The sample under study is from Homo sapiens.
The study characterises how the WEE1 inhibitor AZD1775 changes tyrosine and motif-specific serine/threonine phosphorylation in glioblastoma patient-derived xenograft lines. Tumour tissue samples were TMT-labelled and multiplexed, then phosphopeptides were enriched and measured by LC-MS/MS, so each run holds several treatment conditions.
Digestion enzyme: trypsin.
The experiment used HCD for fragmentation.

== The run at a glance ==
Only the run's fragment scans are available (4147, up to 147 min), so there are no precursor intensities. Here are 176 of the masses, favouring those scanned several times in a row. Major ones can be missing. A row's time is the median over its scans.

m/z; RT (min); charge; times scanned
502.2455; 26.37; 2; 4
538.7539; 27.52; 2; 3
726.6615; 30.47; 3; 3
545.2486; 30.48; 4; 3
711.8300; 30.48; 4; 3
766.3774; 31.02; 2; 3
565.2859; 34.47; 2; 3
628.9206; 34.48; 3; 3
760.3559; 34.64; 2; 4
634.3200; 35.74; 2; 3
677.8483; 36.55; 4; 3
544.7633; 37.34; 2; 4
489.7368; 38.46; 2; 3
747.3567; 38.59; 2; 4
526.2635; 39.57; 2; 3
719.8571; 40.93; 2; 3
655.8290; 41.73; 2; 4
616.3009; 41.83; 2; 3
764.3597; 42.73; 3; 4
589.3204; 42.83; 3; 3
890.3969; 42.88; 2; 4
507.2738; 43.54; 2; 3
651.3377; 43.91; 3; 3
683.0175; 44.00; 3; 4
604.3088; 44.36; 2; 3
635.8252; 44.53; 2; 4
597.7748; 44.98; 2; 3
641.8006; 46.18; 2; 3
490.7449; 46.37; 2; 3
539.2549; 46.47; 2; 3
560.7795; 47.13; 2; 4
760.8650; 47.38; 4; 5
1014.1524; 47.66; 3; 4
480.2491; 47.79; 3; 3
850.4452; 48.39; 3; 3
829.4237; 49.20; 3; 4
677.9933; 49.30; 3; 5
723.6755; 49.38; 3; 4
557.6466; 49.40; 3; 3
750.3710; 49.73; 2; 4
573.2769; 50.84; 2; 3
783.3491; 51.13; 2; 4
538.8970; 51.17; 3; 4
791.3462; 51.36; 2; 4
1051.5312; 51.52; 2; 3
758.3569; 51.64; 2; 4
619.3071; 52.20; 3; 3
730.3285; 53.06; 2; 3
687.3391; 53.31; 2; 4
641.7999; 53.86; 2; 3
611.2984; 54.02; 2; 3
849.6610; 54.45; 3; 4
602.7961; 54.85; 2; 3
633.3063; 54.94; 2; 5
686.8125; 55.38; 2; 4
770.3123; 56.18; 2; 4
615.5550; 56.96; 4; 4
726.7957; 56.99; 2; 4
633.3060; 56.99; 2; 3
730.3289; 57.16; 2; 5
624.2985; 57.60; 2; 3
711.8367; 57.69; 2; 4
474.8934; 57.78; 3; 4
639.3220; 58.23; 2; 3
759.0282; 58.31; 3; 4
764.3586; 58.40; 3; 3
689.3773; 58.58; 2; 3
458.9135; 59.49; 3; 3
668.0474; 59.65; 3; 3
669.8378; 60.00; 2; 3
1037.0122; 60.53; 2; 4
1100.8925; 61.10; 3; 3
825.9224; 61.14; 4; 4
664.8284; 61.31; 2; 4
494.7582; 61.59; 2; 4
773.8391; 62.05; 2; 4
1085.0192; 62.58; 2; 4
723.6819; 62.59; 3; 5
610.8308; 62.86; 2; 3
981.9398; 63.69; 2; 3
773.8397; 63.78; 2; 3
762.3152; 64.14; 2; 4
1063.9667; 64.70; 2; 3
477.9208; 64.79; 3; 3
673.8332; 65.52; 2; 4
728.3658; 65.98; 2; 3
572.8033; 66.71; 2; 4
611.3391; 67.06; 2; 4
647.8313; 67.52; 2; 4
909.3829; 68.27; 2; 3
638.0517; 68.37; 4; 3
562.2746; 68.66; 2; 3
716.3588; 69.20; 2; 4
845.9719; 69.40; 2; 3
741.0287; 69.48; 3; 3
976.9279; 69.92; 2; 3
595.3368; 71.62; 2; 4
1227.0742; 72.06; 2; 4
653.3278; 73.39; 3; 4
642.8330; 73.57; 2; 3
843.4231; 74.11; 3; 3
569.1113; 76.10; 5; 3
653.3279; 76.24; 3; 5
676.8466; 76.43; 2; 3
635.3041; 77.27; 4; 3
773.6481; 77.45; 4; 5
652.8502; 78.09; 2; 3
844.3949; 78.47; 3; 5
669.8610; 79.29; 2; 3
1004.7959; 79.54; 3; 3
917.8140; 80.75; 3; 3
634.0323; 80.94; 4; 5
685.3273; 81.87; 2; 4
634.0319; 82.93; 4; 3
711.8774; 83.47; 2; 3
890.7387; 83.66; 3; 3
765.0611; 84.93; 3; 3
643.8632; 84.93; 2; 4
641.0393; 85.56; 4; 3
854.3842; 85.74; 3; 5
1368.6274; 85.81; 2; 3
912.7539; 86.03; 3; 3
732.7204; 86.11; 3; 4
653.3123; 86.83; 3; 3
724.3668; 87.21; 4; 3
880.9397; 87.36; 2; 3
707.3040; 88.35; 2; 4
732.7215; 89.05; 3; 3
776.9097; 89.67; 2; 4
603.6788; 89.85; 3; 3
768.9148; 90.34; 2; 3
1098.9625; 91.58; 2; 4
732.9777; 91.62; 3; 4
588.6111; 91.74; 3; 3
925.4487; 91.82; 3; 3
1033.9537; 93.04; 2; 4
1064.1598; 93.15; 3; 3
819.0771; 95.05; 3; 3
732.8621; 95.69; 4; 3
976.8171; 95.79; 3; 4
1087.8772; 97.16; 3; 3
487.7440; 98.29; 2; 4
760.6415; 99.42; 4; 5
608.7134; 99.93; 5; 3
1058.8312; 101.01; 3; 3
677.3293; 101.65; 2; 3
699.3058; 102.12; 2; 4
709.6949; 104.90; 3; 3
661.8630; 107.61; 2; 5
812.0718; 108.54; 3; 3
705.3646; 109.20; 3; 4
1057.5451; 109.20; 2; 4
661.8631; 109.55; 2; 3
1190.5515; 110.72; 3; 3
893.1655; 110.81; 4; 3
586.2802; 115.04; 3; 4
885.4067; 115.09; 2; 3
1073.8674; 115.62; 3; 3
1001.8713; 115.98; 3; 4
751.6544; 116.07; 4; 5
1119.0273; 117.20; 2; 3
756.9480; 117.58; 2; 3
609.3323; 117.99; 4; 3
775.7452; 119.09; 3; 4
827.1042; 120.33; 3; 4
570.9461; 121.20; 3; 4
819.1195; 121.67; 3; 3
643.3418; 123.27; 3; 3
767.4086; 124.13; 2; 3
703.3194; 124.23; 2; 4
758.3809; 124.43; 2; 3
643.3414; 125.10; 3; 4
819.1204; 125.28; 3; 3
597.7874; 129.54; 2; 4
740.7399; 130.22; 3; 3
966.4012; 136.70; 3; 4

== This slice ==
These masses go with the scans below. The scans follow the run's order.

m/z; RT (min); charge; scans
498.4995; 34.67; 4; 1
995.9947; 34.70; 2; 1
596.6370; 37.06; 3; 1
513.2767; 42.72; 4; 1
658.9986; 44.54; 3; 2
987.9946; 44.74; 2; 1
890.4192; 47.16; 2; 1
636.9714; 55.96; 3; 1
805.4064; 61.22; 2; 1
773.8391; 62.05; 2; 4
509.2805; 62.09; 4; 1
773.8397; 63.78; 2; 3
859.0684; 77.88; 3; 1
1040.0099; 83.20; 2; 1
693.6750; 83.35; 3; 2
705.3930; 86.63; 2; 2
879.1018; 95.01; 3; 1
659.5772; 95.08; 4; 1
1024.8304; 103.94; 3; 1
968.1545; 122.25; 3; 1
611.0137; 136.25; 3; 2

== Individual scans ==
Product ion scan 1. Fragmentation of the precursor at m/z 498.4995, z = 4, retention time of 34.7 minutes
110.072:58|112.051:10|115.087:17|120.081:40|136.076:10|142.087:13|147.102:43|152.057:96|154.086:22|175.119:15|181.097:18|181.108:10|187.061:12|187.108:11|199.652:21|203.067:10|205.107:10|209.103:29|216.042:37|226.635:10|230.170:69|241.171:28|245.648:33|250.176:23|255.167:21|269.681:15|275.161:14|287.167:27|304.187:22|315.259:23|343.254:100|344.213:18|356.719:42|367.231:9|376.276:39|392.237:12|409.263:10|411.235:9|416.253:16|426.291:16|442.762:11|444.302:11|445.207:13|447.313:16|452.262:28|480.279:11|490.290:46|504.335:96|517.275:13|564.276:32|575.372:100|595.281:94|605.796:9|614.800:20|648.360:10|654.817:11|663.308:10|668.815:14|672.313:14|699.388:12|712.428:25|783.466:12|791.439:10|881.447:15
Annotation: 110.072 imm. H; 136.076 imm. Y; 181.108 internal AH-CO; 209.103 internal AH; 216.042 imm. Y(ph); 230.170 intact tag; 315.259 a1; 343.254 b1; 356.719 y5++; 376.276 y1; 392.237 y6++; 426.291 b2-CH4SO; 442.762 y7++; 447.313 y2; 490.290 b2; 504.335 y3; 564.276 y8++; 575.372 y4; 605.796 y9-H2O++; 614.800 y9++; 648.360 b4; 663.308 y10-H2O++; 672.313 y10++; 699.388 b5-CH4SO; 712.428 y5; 783.466 y6
Suggested sequence: [TMT6plex]-LM[Oxidation]TGDTY[Phospho]TAHAGAK[TMT6plex], near certain, 98%

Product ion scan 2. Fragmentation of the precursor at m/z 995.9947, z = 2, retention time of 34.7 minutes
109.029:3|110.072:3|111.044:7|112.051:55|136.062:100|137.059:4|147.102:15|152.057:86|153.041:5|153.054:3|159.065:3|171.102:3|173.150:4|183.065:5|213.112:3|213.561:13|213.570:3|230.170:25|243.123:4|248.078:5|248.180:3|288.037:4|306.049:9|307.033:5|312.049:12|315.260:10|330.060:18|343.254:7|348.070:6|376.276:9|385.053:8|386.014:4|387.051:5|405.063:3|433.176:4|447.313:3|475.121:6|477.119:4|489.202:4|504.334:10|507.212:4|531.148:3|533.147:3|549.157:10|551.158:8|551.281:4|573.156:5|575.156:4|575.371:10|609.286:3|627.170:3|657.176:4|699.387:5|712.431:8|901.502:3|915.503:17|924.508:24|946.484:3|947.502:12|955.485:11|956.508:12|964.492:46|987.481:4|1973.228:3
Same neutral mass as scan 1, at another charge and at about the same time. Shared peaks include that scan's b1, y1, y2, y3, y4 and y5.
Annotation: 110.072 imm. H; 230.170 intact tag; 315.260 a1; 343.254 b1; 376.276 y1; 447.313 y2; 504.334 y3; 575.371 y4; 699.387 b5-CH4SO; 712.431 y5; 987.481 precursor-NH3++
Suggested sequence: [TMT6plex]-LM[Oxidation]TGDTY[Phospho]TAHAGAK[TMT6plex], likely, 80% / another sequence or form, long shot, 20%

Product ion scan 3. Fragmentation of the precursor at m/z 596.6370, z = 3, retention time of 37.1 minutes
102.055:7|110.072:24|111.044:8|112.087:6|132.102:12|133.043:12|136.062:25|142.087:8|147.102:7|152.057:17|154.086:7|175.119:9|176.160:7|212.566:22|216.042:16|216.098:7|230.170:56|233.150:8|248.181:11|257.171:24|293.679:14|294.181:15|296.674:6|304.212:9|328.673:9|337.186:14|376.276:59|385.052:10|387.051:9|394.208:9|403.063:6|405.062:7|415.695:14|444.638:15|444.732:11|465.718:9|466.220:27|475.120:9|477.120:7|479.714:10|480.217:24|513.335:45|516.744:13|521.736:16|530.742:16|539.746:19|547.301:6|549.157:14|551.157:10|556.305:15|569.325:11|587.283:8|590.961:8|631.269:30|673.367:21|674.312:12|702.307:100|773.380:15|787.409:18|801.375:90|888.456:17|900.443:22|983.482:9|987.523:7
Annotation: 110.072 imm. H; 133.043 imm. C(cam); 216.042 imm. Y(ph); 216.098 internal TN; 230.170 intact tag; 257.171 y2++; 328.673 y3-NH3++; 337.186 y3++; 376.276 y1; 394.208 y4++; 444.732 y5++; 513.335 y2; 590.961 precursor-NH3+++; 631.269 b3; 673.367 y3; 674.312 a4; 702.307 b4; 773.380 a5; 787.409 y4; 801.375 b5; 888.456 y5; 900.443 b6; 983.482 b7-H2O; 987.523 y6
Suggested sequence: [TMT6plex]-SY[Phospho]AAVVTNC[Carbamidomethyl]HK[TMT6plex], near certain, 99%

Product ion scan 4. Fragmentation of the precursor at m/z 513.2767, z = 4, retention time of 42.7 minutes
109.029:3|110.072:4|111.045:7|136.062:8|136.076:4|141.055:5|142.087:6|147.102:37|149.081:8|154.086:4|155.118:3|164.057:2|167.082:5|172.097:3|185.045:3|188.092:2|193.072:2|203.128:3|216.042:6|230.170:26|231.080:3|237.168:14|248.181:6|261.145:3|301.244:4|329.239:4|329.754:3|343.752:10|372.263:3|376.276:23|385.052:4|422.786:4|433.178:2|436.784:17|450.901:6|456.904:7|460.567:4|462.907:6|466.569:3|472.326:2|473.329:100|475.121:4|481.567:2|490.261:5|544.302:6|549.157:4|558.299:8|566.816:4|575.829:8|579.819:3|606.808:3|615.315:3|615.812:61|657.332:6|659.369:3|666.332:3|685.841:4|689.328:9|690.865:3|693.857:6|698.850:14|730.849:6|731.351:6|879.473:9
Annotation: 136.076 imm. Y; 216.042 imm. Y(ph); 230.170 intact tag; 237.168 y2++; 301.244 a1; 329.239 b1; 343.752 b2++; 372.263 b3++; 376.276 y1; 436.784 b4++; 473.329 y2; 558.299 b5++; 606.808 b6-H2O++; 615.812 b6++; 689.328 b7++; 730.849 b8-H2O++; 731.351 b8-H2O++ iso1
Suggested sequence: [TMT6plex]-VK[TMT6plex]GEY[Phospho]DM[Oxidation]TVPK[TMT6plex], very likely, 90%

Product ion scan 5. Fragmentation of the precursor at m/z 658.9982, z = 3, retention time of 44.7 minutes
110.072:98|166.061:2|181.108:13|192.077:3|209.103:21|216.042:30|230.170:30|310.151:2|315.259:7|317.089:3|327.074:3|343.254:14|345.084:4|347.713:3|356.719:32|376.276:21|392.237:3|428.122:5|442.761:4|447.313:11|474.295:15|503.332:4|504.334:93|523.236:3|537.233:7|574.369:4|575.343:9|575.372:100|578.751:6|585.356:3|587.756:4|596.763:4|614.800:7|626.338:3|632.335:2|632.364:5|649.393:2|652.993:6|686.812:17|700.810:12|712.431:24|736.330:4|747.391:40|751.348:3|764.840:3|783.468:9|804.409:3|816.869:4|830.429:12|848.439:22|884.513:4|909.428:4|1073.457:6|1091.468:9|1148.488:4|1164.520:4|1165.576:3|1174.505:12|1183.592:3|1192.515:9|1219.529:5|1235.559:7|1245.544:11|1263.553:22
Against scan 1, the neutral mass is about 16.00 Da lighter. The peaks in common include that scan's y3, y4, y5, y5++, y6, y6++, y7++ and y9++. Shifted by that mass: that scan's b2 to 474.295, b4 to 632.364.
Annotation: 110.072 imm. H; 181.108 internal AH-CO; 209.103 internal AH; 216.042 imm. Y(ph); 230.170 intact tag; 310.151 internal TAH; 315.259 a1; 317.089 internal TY[Phospho]-CO; 327.074 internal TY[Phospho]-H2O; 343.254 b1; 345.084 internal TY[Phospho]; 356.719 y5++; 376.276 y1; 392.237 y6++; 442.761 y7++; 447.313 y2; 474.295 b2; 504.334 y3; 575.343 b3; 575.372 y4; 614.800 y9++; 626.338 precursor-H3PO4+++; 632.364 b4; 652.993 precursor-H2O+++; 700.810 b10++; 712.431 y5; 736.330 b11++; 747.391 b5; 751.348 y12++; 764.840 b12++; 783.468 y6; 816.869 y13++; 830.429 b6-H2O; 848.439 b6; 884.513 y7; 1073.457 b7-H2O; 1091.468 b7; 1164.520 a8; 1174.505 b8-H2O; 1192.515 b8; 1235.559 a9; 1245.544 b9-H2O; 1263.553 b9
Suggested sequence: [TMT6plex]-LMTGDTY[Phospho]TAHAGAK[TMT6plex], near certain, 99%

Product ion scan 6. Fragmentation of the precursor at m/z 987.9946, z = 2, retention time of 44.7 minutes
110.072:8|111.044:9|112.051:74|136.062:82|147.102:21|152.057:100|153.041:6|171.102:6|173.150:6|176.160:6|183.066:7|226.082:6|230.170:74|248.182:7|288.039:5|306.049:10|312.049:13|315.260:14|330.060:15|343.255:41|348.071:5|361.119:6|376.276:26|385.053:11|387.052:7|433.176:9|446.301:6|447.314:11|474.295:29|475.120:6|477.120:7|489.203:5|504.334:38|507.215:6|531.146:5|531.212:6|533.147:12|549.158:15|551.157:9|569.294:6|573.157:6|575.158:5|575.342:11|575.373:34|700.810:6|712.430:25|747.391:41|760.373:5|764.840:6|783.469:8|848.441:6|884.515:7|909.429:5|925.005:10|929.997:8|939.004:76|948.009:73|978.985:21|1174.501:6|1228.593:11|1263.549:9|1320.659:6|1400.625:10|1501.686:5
The same neutral mass as scan 5, at another charge and at about the same time. Shared peaks include that scan's b12++, y1, y2, y3, y4, y5, y6 and y7.
Annotation: 110.072 imm. H; 230.170 intact tag; 315.260 a1; 343.255 b1; 376.276 y1; 446.301 a2; 447.314 y2; 474.295 b2; 504.334 y3; 575.342 b3; 575.373 y4; 700.810 b10++; 712.430 y5; 747.391 b5; 764.840 b12++; 783.469 y6; 848.441 b6; 884.515 y7; 939.004 precursor-H3PO4++; 978.985 precursor-H2O++; 1174.501 b8-H2O; 1228.593 y9; 1263.549 b9; 1400.625 b10; 1501.686 y12
Suggested sequence: [TMT6plex]-LMTGDTY[Phospho]TAHAGAK[TMT6plex], near certain, 99%

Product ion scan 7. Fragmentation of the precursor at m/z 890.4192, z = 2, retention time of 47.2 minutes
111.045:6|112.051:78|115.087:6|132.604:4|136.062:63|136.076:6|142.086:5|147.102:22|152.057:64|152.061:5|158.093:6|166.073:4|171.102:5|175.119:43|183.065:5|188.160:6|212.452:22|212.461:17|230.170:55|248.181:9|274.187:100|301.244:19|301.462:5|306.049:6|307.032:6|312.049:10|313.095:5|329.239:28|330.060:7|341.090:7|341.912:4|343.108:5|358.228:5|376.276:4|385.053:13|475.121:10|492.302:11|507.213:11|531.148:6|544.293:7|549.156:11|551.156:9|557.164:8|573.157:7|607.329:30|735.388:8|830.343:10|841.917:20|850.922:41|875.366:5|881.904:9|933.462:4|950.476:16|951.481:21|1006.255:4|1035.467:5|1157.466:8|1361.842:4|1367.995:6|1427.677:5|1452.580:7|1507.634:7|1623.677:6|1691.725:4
Annotation: 136.076 imm. Y; 158.093 y1-NH3; 175.119 y1; 230.170 intact tag; 274.187 y2; 301.244 a1; 329.239 b1; 492.302 b2; 557.164 internal PY[Phospho]TD; 607.329 b3; 735.388 b4; 830.343 y6; 881.904 precursor-NH3++; 950.476 b6
Suggested sequence: [TMT6plex]-VYDQTNPY[Phospho]TDVR, very likely, 85% / another sequence or form, long shot, 15%

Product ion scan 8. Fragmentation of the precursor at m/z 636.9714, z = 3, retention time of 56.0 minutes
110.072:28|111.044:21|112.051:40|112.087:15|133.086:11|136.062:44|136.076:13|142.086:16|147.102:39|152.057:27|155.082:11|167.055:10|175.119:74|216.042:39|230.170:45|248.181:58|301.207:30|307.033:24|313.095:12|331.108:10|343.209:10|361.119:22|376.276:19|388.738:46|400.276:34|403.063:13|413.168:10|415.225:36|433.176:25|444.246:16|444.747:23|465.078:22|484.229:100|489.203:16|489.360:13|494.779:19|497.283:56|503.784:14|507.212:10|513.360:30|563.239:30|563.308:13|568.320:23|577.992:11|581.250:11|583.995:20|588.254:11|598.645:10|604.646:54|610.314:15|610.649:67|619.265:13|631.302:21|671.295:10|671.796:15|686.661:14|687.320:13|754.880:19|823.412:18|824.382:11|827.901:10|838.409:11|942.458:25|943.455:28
Annotation: 112.087 imm. R-NH3; 136.076 imm. Y; 175.119 y1; 216.042 imm. Y(ph); 230.170 intact tag; 301.207 b1; 343.209 y3; 400.276 b2; 484.229 y8++; 497.283 y5; 513.360 b3; 568.320 y6; 631.302 precursor-NH3+++; 671.295 b8++; 671.796 b8++ iso1; 942.458 b6; 943.455 b6 iso1
Suggested sequence: [TMT6plex]-AVLY[Phospho]ADY[Phospho]RAPGPAR, near certain, 99%

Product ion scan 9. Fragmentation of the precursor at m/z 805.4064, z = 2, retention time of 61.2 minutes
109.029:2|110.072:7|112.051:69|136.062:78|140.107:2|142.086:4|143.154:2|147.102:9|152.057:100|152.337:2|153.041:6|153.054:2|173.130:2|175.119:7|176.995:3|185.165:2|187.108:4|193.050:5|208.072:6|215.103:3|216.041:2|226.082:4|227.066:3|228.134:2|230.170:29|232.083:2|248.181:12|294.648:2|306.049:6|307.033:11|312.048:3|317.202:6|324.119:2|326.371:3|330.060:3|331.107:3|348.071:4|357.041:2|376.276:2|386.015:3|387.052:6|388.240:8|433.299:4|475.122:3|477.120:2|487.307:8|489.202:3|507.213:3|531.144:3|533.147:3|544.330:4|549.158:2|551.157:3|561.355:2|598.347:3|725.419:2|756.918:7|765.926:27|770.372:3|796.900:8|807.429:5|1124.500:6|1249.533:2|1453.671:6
Annotation: 216.041 imm. Y(ph); 230.170 intact tag; 317.202 b1; 376.276 y1; 388.240 b2; 433.299 y2; 487.307 b3; 544.330 b4; 561.355 y3; 796.900 precursor-NH3++
Suggested sequence: [TMT6plex]-SAVGFDY[Phospho]QGK[TMT6plex], very likely, 90%

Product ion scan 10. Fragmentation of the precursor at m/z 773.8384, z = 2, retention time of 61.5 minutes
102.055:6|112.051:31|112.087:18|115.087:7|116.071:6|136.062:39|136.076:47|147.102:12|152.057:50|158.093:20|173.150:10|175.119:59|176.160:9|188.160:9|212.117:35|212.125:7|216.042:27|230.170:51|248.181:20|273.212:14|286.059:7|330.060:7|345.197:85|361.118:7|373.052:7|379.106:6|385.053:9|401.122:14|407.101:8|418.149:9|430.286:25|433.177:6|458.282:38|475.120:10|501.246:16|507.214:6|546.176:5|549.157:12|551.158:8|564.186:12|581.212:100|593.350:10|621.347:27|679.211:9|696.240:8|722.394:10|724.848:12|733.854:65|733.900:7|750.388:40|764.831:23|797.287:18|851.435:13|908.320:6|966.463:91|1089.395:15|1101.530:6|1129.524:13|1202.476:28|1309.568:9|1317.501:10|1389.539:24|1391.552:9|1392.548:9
Annotation: 102.055 imm. E; 112.087 imm. R-NH3; 136.076 imm. Y; 158.093 y1-NH3; 175.119 y1; 216.042 imm. Y(ph); 230.170 intact tag; 345.197 b1; 379.106 internal YY[Phospho]-CO; 401.122 y2-NH3; 407.101 internal YY[Phospho]; 418.149 y2; 430.286 a2; 458.282 b2; 564.186 y3-NH3; 581.212 y3; 593.350 a3; 621.347 b3; 679.211 y4-NH3; 696.240 y4; 722.394 a4; 724.848 precursor-H3PO4++; 750.388 b4; 764.831 precursor-H2O++; 797.287 y5; 851.435 b5; 908.320 y6-H2O; 966.463 b6; 1089.395 y7; 1101.530 a7; 1129.524 b7; 1202.476 y8
Suggested sequence: [TMT6plex]-DIYETDYY[Phospho]R, near certain, 99%

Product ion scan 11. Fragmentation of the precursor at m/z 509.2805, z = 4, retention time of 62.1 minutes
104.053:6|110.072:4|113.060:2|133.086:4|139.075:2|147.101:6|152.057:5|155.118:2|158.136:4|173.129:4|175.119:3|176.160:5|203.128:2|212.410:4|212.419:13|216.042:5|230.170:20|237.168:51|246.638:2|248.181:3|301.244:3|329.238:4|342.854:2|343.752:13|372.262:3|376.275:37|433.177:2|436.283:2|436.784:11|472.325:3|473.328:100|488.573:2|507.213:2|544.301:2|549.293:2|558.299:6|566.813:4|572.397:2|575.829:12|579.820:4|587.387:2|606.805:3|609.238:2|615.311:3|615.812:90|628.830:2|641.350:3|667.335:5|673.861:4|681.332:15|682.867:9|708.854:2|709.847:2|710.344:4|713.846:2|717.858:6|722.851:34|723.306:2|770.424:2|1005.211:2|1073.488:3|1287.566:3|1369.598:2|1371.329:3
Compared with scan 4, this peptide measures about 15.98 Da lighter. Recurring here: that scan's b2++, b3++, b4++, b5++, b6++, y1, y2 and y2++. Moved by the same mass, divided by the ion's charge: scan 4's b7++ to 681.332.
Annotation: 104.053 imm. M; 216.042 imm. Y(ph); 230.170 intact tag; 237.168 y2++; 301.244 a1; 329.238 b1; 343.752 b2++; 372.262 b3++; 376.275 y1; 436.784 b4++; 473.328 y2; 549.293 b5-H2O++; 558.299 b5++; 572.397 y3; 606.805 b6-H2O++; 615.812 b6++; 681.332 b7++; 722.851 b8-H2O++
Suggested sequence: [TMT6plex]-VK[TMT6plex]GEY[Phospho]DMTVPK[TMT6plex], near certain, 98%

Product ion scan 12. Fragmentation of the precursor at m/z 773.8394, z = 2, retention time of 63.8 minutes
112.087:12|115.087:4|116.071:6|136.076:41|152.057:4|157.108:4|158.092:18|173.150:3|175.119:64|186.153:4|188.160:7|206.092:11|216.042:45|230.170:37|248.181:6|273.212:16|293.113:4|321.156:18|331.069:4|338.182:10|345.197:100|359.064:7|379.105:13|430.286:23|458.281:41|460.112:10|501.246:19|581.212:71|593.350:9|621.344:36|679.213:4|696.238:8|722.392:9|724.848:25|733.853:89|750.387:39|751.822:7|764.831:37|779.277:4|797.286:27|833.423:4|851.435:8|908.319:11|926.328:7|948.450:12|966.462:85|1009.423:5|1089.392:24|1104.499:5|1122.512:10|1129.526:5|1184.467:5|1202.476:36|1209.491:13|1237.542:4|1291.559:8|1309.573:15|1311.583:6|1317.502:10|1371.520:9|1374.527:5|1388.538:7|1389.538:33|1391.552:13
The same precursor as scan 10, but 2 min later. A modification may sit on another residue here, which would move the fragments between the two sites. Recurring here: that scan's b5, b6, y1, y3, y4, y5, y7 and y8.
Annotation: 112.087 imm. R-NH3; 136.076 imm. Y; 157.108 y1-H2O; 158.092 y1-NH3; 175.119 y1; 216.042 imm. Y(ph); 230.170 intact tag; 293.113 internal YE; 321.156 y2-NH3; 331.069 internal DY[Phospho]-CO; 338.182 y2; 345.197 b1; 359.064 internal DY[Phospho]; 430.286 a2; 458.281 b2; 460.112 internal TDY[Phospho]; 581.212 y3; 593.350 a3; 621.344 b3; 679.213 y4-NH3; 696.238 y4; 722.392 a4; 724.848 precursor-H3PO4++; 750.387 b4; 764.831 precursor-H2O++; 779.277 y5-H2O; 797.286 y5; 833.423 b5-H2O; 851.435 b5; 908.319 y6-H2O; 926.328 y6; 948.450 b6-H2O; 966.462 b6; 1089.392 y7; 1184.467 y8-H2O; 1202.476 y8; 1209.491 b7
Suggested sequence: [TMT6plex]-DIYETDY[Phospho]YR, near certain, 99%

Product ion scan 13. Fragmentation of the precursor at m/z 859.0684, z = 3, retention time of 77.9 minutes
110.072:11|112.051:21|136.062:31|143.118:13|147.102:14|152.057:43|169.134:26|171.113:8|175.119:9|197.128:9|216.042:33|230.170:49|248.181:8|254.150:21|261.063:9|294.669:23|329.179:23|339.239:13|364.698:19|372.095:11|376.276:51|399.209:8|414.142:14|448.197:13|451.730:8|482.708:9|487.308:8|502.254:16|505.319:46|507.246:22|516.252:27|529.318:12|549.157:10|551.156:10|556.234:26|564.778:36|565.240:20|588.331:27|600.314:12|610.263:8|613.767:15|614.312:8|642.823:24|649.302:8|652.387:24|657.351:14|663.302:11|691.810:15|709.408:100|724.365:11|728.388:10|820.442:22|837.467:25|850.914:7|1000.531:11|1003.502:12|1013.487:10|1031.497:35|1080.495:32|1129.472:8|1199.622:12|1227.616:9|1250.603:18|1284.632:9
Annotation: 143.118 internal GI-CO; 169.134 internal PV-CO; 171.113 internal GI; 197.128 internal PV; 216.042 imm. Y(ph); 230.170 intact tag; 254.150 internal PVG; 294.669 b3++; 329.179 b4-H3PO4++; 364.698 b5-H3PO4++; 372.095 internal Y[Phospho]Q; 376.276 y1; 414.142 internal GIY[Phospho]; 448.197 b6-H2O++; 451.730 b7-H3PO4++; 487.308 y2-H2O; 505.319 y2; 516.252 b8-H3PO4++; 556.234 b8-H2O++; 564.778 b9-H3PO4++; 565.240 b8++; 588.331 b3; 610.263 internal PVGIY[Phospho]; 613.767 b9++; 614.312 b10-H3PO4++; 642.823 b11-H3PO4++; 652.387 y3; 657.351 b4-H3PO4; 663.302 b10++; 691.810 b11++; 709.408 y4; 728.388 b5-H3PO4; 820.442 y5-NH3; 837.467 y5; 1031.497 b8-H3PO4; 1080.495 y6; 1129.472 b8; 1227.616 b10-H3PO4; 1250.603 y8; 1284.632 b11-H3PO4
Suggested sequence: [TMT6plex]-RSDS[Phospho]ASSEPVGIY[Phospho]QGFEK[TMT6plex], near certain, 98%

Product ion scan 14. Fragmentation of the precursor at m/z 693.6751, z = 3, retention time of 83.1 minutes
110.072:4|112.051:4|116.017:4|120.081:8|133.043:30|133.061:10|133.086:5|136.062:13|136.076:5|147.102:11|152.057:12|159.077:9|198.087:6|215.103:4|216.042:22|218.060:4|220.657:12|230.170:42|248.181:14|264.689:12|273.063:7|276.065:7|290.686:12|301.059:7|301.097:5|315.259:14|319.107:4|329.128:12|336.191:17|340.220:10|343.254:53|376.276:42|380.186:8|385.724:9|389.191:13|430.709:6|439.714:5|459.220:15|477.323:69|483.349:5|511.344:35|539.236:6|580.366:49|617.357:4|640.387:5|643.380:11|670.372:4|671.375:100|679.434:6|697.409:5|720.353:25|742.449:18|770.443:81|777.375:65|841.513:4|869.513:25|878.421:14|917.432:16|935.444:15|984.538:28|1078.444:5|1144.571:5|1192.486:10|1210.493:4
Annotation: 133.043 imm. C(cam); 136.076 imm. Y; 159.077 internal GT; 215.103 internal VD; 216.042 imm. Y(ph); 218.060 internal C[Carbamidomethyl]G; 230.170 intact tag; 273.063 internal GY[Phospho]-CO; 276.065 internal DC[Carbamidomethyl]; 301.059 internal GY[Phospho]; 301.097 internal C[Carbamidomethyl]GT-H2O; 315.259 a1; 319.107 internal C[Carbamidomethyl]GT; 329.128 internal PAC[Carbamidomethyl]; 343.254 b1; 376.276 y1; 380.186 y4-H2O++; 389.191 y4++; 430.709 y5-H2O++; 439.714 y5++; 459.220 y6-H2O++; 477.323 y2; 483.349 a3; 511.344 b3; 539.236 y7-H2O++; 643.380 a4; 671.375 b4; 720.353 y3; 742.449 a5; 770.443 b5; 777.375 y4; 841.513 a6; 869.513 b6; 878.421 y5; 917.432 y6-H2O; 935.444 y6; 984.538 b7; 1078.444 y7-NH3; 1144.571 b8; 1192.486 y8-H2O; 1210.493 y8
Suggested sequence: [TMT6plex]-LPAC[Carbamidomethyl]VVDC[Carbamidomethyl]GTGY[Phospho]TK[TMT6plex], near certain, 99%

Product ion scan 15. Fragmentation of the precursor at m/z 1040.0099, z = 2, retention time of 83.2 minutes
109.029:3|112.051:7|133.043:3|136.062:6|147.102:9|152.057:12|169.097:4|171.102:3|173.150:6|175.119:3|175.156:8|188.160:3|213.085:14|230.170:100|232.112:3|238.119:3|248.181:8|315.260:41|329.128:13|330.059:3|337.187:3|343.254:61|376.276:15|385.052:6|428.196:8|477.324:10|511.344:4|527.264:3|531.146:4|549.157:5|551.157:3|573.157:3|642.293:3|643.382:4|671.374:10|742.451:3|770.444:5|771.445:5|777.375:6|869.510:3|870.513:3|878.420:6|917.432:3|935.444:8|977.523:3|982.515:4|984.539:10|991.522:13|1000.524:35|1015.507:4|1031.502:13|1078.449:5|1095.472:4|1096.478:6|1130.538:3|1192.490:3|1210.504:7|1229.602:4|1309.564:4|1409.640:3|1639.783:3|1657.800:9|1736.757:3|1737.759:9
Same neutral mass as scan 14, in a different charge state and at about the same time. Recurring here: scan 14's b6, b7, y1, y2, y4, y5, y6 and y8.
Annotation: 133.043 imm. C(cam); 230.170 intact tag; 315.260 a1; 329.128 internal PAC[Carbamidomethyl]; 343.254 b1; 376.276 y1; 428.196 internal PAC[Carbamidomethyl]V; 477.324 y2; 511.344 b3; 527.264 internal PAC[Carbamidomethyl]VV; 642.293 internal PAC[Carbamidomethyl]VVD; 643.382 a4; 671.374 b4; 742.451 a5; 770.444 b5; 777.375 y4; 869.510 b6; 870.513 b6 iso1; 878.420 y5; 917.432 y6-H2O; 935.444 y6; 984.539 b7; 1031.502 precursor-NH3++; 1078.449 y7-NH3; 1095.472 y7; 1192.490 y8-H2O; 1210.504 y8; 1309.564 y9; 1736.757 y13
Suggested sequence: [TMT6plex]-LPAC[Carbamidomethyl]VVDC[Carbamidomethyl]GTGY[Phospho]TK[TMT6plex], near certain, 99%

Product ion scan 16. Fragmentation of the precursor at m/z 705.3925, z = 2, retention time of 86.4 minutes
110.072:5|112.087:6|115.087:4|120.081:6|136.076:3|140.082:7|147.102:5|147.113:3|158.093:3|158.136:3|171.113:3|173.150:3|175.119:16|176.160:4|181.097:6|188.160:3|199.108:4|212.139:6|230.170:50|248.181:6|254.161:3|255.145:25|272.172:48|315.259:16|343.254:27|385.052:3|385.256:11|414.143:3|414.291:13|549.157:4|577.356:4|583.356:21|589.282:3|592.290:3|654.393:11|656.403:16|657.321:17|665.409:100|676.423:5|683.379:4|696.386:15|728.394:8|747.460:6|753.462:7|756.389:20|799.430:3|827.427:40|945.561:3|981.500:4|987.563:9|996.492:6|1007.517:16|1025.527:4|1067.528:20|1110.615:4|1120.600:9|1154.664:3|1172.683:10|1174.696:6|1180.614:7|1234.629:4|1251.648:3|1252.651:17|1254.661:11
Annotation: 112.087 imm. R-NH3; 136.076 imm. Y; 158.093 y1-NH3; 171.113 internal VA; 175.119 y1; 181.097 internal PT-H2O; 199.108 internal PT; 230.170 intact tag; 254.161 y2-H2O; 255.145 y2-NH3; 272.172 y2; 315.259 a1; 343.254 b1; 385.256 y3; 414.143 internal AY[Phospho]V; 414.291 b2; 583.356 y5; 654.393 y6; 656.403 precursor-H3PO4++; 657.321 b3; 696.386 precursor-H2O++; 728.394 a4; 753.462 y7; 756.389 b4; 799.430 a5; 827.427 b5; 996.492 y8; 1007.517 b7-H2O; 1025.527 b7; 1067.528 y9; 1120.600 b8-H2O
Suggested sequence: [TMT6plex]-LAY[Phospho]VAPTIPR, near certain, 99%

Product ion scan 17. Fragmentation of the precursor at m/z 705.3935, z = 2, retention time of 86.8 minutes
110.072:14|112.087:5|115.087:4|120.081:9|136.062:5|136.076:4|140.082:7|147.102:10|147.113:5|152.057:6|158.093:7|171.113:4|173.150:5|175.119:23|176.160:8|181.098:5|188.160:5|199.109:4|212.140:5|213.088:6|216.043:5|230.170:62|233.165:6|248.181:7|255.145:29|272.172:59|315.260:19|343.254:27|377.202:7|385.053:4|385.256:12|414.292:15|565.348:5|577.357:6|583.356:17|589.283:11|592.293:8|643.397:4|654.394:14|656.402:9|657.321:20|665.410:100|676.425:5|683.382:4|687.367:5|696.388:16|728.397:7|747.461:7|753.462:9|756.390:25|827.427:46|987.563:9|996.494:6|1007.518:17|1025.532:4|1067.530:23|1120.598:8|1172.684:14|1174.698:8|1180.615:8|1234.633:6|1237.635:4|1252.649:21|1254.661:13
Same precursor as scan 16 and at about the same time. The peaks in common include scan 16's y1, y2, y3, y5, y6, y7, y8 and y9.
Annotation: 112.087 imm. R-NH3; 136.076 imm. Y; 158.093 y1-NH3; 171.113 internal VA; 175.119 y1; 181.098 internal PT-H2O; 199.109 internal PT; 216.043 imm. Y(ph); 230.170 intact tag; 255.145 y2-NH3; 272.172 y2; 315.260 a1; 343.254 b1; 385.256 y3; 414.292 b2; 565.348 y5-H2O; 583.356 y5; 654.394 y6; 656.402 precursor-H3PO4++; 657.321 b3; 696.388 precursor-H2O++; 728.397 a4; 753.462 y7; 756.390 b4; 827.427 b5; 996.494 y8; 1007.518 b7-H2O; 1025.532 b7; 1067.530 y9; 1120.598 b8-H2O
Suggested sequence: [TMT6plex]-LAY[Phospho]VAPTIPR, near certain, 99%

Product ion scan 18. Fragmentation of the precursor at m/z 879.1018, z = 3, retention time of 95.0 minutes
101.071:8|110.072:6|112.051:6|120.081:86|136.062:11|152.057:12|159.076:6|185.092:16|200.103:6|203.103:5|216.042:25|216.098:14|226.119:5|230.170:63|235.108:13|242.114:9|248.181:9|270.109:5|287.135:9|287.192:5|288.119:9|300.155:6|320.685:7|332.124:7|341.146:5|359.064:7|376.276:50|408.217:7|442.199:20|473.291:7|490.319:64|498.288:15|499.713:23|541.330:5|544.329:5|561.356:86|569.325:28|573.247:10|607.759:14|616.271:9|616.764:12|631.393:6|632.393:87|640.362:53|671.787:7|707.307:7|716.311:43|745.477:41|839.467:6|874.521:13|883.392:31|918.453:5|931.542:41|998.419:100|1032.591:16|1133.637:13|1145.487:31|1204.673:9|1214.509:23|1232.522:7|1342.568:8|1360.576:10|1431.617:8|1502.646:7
Annotation: 101.071 imm. Q; 120.081 imm. F; 159.076 internal TG; 185.092 internal TT-H2O; 200.103 internal QA; 203.103 internal TT; 216.042 imm. Y(ph); 216.098 internal SQ; 230.170 intact tag; 235.108 internal FS; 270.109 internal TGE-H2O; 287.135 internal SQA; 287.192 b1; 288.119 internal TGE; 300.155 internal GEL; 359.064 internal Y[Phospho]D; 376.276 y1; 473.291 y2-NH3; 490.319 y2; 498.288 b3; 541.330 a4; 544.329 y3-NH3; 561.356 y3; 569.325 b4; 632.393 y4; 640.362 b5; 745.477 y5; 874.521 y6; 883.392 b6; 931.542 y7; 998.419 b7; 1032.591 y8; 1133.637 y9; 1145.487 b8; 1204.673 y10; 1214.509 b9-H2O; 1232.522 b9; 1342.568 b10-H2O; 1360.576 b10; 1431.617 b11; 1502.646 b12
Suggested sequence: [TMT6plex]-GPNAAY[Phospho]DFSQAATTGELAANK[TMT6plex], near certain, 99%

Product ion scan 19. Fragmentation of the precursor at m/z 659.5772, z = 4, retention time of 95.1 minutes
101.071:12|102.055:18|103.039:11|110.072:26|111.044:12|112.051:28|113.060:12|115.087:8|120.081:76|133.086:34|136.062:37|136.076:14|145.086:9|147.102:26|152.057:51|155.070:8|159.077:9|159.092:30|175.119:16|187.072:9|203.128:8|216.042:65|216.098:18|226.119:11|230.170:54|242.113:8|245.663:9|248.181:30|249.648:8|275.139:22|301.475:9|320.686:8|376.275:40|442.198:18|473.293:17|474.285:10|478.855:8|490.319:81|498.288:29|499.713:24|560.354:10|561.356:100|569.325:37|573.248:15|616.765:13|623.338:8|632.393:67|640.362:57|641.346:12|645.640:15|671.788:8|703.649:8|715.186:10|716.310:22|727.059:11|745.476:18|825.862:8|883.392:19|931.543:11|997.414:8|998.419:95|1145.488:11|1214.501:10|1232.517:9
The same neutral mass as scan 18, at another charge and at about the same time. Recurring here: that scan's b8, b9, y1, y2, y3, y4, y5 and y7.
Annotation: 101.071 imm. Q; 102.055 imm. E; 120.081 imm. F; 136.076 imm. Y; 159.077 internal TG; 187.072 internal GE; 216.042 imm. Y(ph); 216.098 internal SQ; 230.170 intact tag; 245.663 y2++; 376.275 y1; 473.293 y2-NH3; 490.319 y2; 498.288 b3; 561.356 y3; 569.325 b4; 623.338 b5-NH3; 632.393 y4; 640.362 b5; 745.476 y5; 883.392 b6; 931.543 y7; 998.419 b7; 1145.488 b8; 1214.501 b9-H2O; 1232.517 b9
Suggested sequence: [TMT6plex]-GPNAAY[Phospho]DFSQAATTGELAANK[TMT6plex], near certain, 99%

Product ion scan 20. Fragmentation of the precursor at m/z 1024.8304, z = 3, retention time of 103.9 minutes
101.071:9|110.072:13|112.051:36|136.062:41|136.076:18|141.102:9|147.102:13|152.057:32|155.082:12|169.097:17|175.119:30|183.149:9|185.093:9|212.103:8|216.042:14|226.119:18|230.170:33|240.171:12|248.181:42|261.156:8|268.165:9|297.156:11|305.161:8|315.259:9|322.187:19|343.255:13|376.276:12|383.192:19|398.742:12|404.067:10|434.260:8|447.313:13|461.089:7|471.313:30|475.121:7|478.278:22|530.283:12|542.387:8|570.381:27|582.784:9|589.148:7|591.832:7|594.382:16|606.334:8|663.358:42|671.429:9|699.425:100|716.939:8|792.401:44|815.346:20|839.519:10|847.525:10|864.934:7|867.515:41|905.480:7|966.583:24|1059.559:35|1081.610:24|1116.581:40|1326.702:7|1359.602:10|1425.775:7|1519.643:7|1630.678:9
Annotation: 101.071 imm. Q; 136.076 imm. Y; 141.102 internal PA-CO; 155.082 internal GP; 169.097 internal PA; 175.119 y1; 212.103 internal GPG; 216.042 imm. Y(ph); 230.170 intact tag; 268.165 internal PAV; 305.161 y2-NH3; 315.259 a1; 322.187 y2; 343.255 b1; 383.192 internal PAVD; 404.067 internal C[Carbamidomethyl]Y[Phospho]; 461.089 internal C[Carbamidomethyl]Y[Phospho]G; 471.313 b2; 478.278 y4; 530.283 y10++; 542.387 a3; 570.381 b3; 589.148 internal QC[Carbamidomethyl]Y[Phospho]G; 606.334 y5; 663.358 y6; 671.429 a4; 699.425 b4; 792.401 y7; 815.346 y14-H2O++; 839.519 a6; 867.515 b6; 905.480 y8; 966.583 b7; 1059.559 y10; 1081.610 b8; 1116.581 y11; 1326.702 b11; 1359.602 y12; 1425.775 b12; 1519.643 y13; 1630.678 y14-NH3
Suggested sequence: [TMT6plex]-LQVEPAVDTSGVQC[Carbamidomethyl]Y[Phospho]GPGIEGQGVFR, near certain, 99%

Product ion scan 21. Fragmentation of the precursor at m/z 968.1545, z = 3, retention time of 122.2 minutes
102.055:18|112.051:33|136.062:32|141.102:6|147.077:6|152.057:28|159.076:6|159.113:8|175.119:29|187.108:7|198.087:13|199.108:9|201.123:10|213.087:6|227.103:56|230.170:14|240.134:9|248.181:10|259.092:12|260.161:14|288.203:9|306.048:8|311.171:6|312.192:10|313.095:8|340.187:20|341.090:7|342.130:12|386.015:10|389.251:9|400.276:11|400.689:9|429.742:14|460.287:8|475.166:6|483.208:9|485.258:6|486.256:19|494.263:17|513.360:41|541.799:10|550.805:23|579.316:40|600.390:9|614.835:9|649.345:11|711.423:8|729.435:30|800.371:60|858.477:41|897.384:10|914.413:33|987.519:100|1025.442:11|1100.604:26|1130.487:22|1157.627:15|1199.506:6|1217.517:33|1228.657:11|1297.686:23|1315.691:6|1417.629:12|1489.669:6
Annotation: 102.055 imm. E; 159.076 internal AS; 159.113 internal SV-CO; 175.119 y1; 187.108 internal SV; 201.123 internal IS; 230.170 intact tag; 259.092 internal EE; 288.203 y2; 313.095 internal PY[Phospho]-CO; 341.090 internal PY[Phospho]; 389.251 y3; 400.276 b2; 400.689 y6++; 460.287 y4; 475.166 internal SEEE; 513.360 b3; 600.390 b4; 711.423 b5-H2O; 729.435 b5; 800.371 y6; 858.477 b6; 897.384 y7-NH3; 914.413 y7; 987.519 b7; 1025.442 y8-H2O; 1100.604 b8; 1130.487 y9; 1157.627 b9; 1199.506 y10-H2O; 1217.517 y10; 1228.657 b10; 1297.686 b11-H2O; 1315.691 b11; 1417.629 y12
Suggested sequence: [TMT6plex]-GLISEEELGASVASLSSENPY[Phospho]ATIR, near certain, 99%

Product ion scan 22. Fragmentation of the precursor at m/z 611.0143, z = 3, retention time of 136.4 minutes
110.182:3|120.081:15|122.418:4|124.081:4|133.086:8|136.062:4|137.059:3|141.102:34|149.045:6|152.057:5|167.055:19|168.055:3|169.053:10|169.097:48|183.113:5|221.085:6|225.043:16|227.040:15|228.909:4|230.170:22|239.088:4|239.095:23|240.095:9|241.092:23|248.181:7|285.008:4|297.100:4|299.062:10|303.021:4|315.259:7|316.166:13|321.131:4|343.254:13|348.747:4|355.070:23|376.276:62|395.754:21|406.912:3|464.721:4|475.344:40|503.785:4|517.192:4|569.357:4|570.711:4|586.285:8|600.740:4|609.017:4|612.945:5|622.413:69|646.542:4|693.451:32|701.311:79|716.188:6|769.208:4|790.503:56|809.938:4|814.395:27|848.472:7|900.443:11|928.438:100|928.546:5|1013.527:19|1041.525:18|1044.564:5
Annotation: 120.081 imm. F; 141.102 internal PA-CO; 169.097 internal PA; 230.170 intact tag; 315.259 a1; 316.166 internal PAF; 343.254 b1; 376.276 y1; 395.754 y5++; 475.344 y2; 586.285 b2; 622.413 y3; 693.451 y4; 701.311 b3; 790.503 y5; 814.395 b4; 900.443 a5; 928.438 b5; 1013.527 a6; 1041.525 b6
Suggested sequence: [TMT6plex]-IY[Phospho]DLNIPAFVK[TMT6plex], near certain, 99%

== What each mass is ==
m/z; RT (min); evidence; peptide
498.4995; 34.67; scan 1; [TMT6plex]-LM[Oxidation]TGDTY[Phospho]TAHAGAK[TMT6plex]
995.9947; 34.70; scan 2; [TMT6plex]-LM[Oxidation]TGDTY[Phospho]TAHAGAK[TMT6plex] (uncertain)
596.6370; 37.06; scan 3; [TMT6plex]-SY[Phospho]AAVVTNC[Carbamidomethyl]HK[TMT6plex]
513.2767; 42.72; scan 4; [TMT6plex]-VK[TMT6plex]GEY[Phospho]DM[Oxidation]TVPK[TMT6plex]
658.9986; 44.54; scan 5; [TMT6plex]-LMTGDTY[Phospho]TAHAGAK[TMT6plex]
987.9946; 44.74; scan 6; [TMT6plex]-LMTGDTY[Phospho]TAHAGAK[TMT6plex]
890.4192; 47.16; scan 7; [TMT6plex]-VYDQTNPY[Phospho]TDVR
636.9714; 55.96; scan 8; [TMT6plex]-AVLY[Phospho]ADY[Phospho]RAPGPAR
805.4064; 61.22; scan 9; [TMT6plex]-SAVGFDY[Phospho]QGK[TMT6plex]
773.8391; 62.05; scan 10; [TMT6plex]-DIYETDYY[Phospho]R
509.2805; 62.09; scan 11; [TMT6plex]-VK[TMT6plex]GEY[Phospho]DMTVPK[TMT6plex]
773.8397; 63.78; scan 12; [TMT6plex]-DIYETDY[Phospho]YR
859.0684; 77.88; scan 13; [TMT6plex]-RSDS[Phospho]ASSEPVGIY[Phospho]QGFEK[TMT6plex]
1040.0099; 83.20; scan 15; [TMT6plex]-LPAC[Carbamidomethyl]VVDC[Carbamidomethyl]GTGY[Phospho]TK[TMT6plex]
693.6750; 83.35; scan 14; [TMT6plex]-LPAC[Carbamidomethyl]VVDC[Carbamidomethyl]GTGY[Phospho]TK[TMT6plex]
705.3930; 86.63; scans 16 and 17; [TMT6plex]-LAY[Phospho]VAPTIPR
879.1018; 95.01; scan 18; [TMT6plex]-GPNAAY[Phospho]DFSQAATTGELAANK[TMT6plex]
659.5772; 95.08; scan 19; [TMT6plex]-GPNAAY[Phospho]DFSQAATTGELAANK[TMT6plex]
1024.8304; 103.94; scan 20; [TMT6plex]-LQVEPAVDTSGVQC[Carbamidomethyl]Y[Phospho]GPGIEGQGVFR
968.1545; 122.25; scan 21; [TMT6plex]-GLISEEELGASVASLSSENPY[Phospho]ATIR
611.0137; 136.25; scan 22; [TMT6plex]-IY[Phospho]DLNIPAFVK[TMT6plex]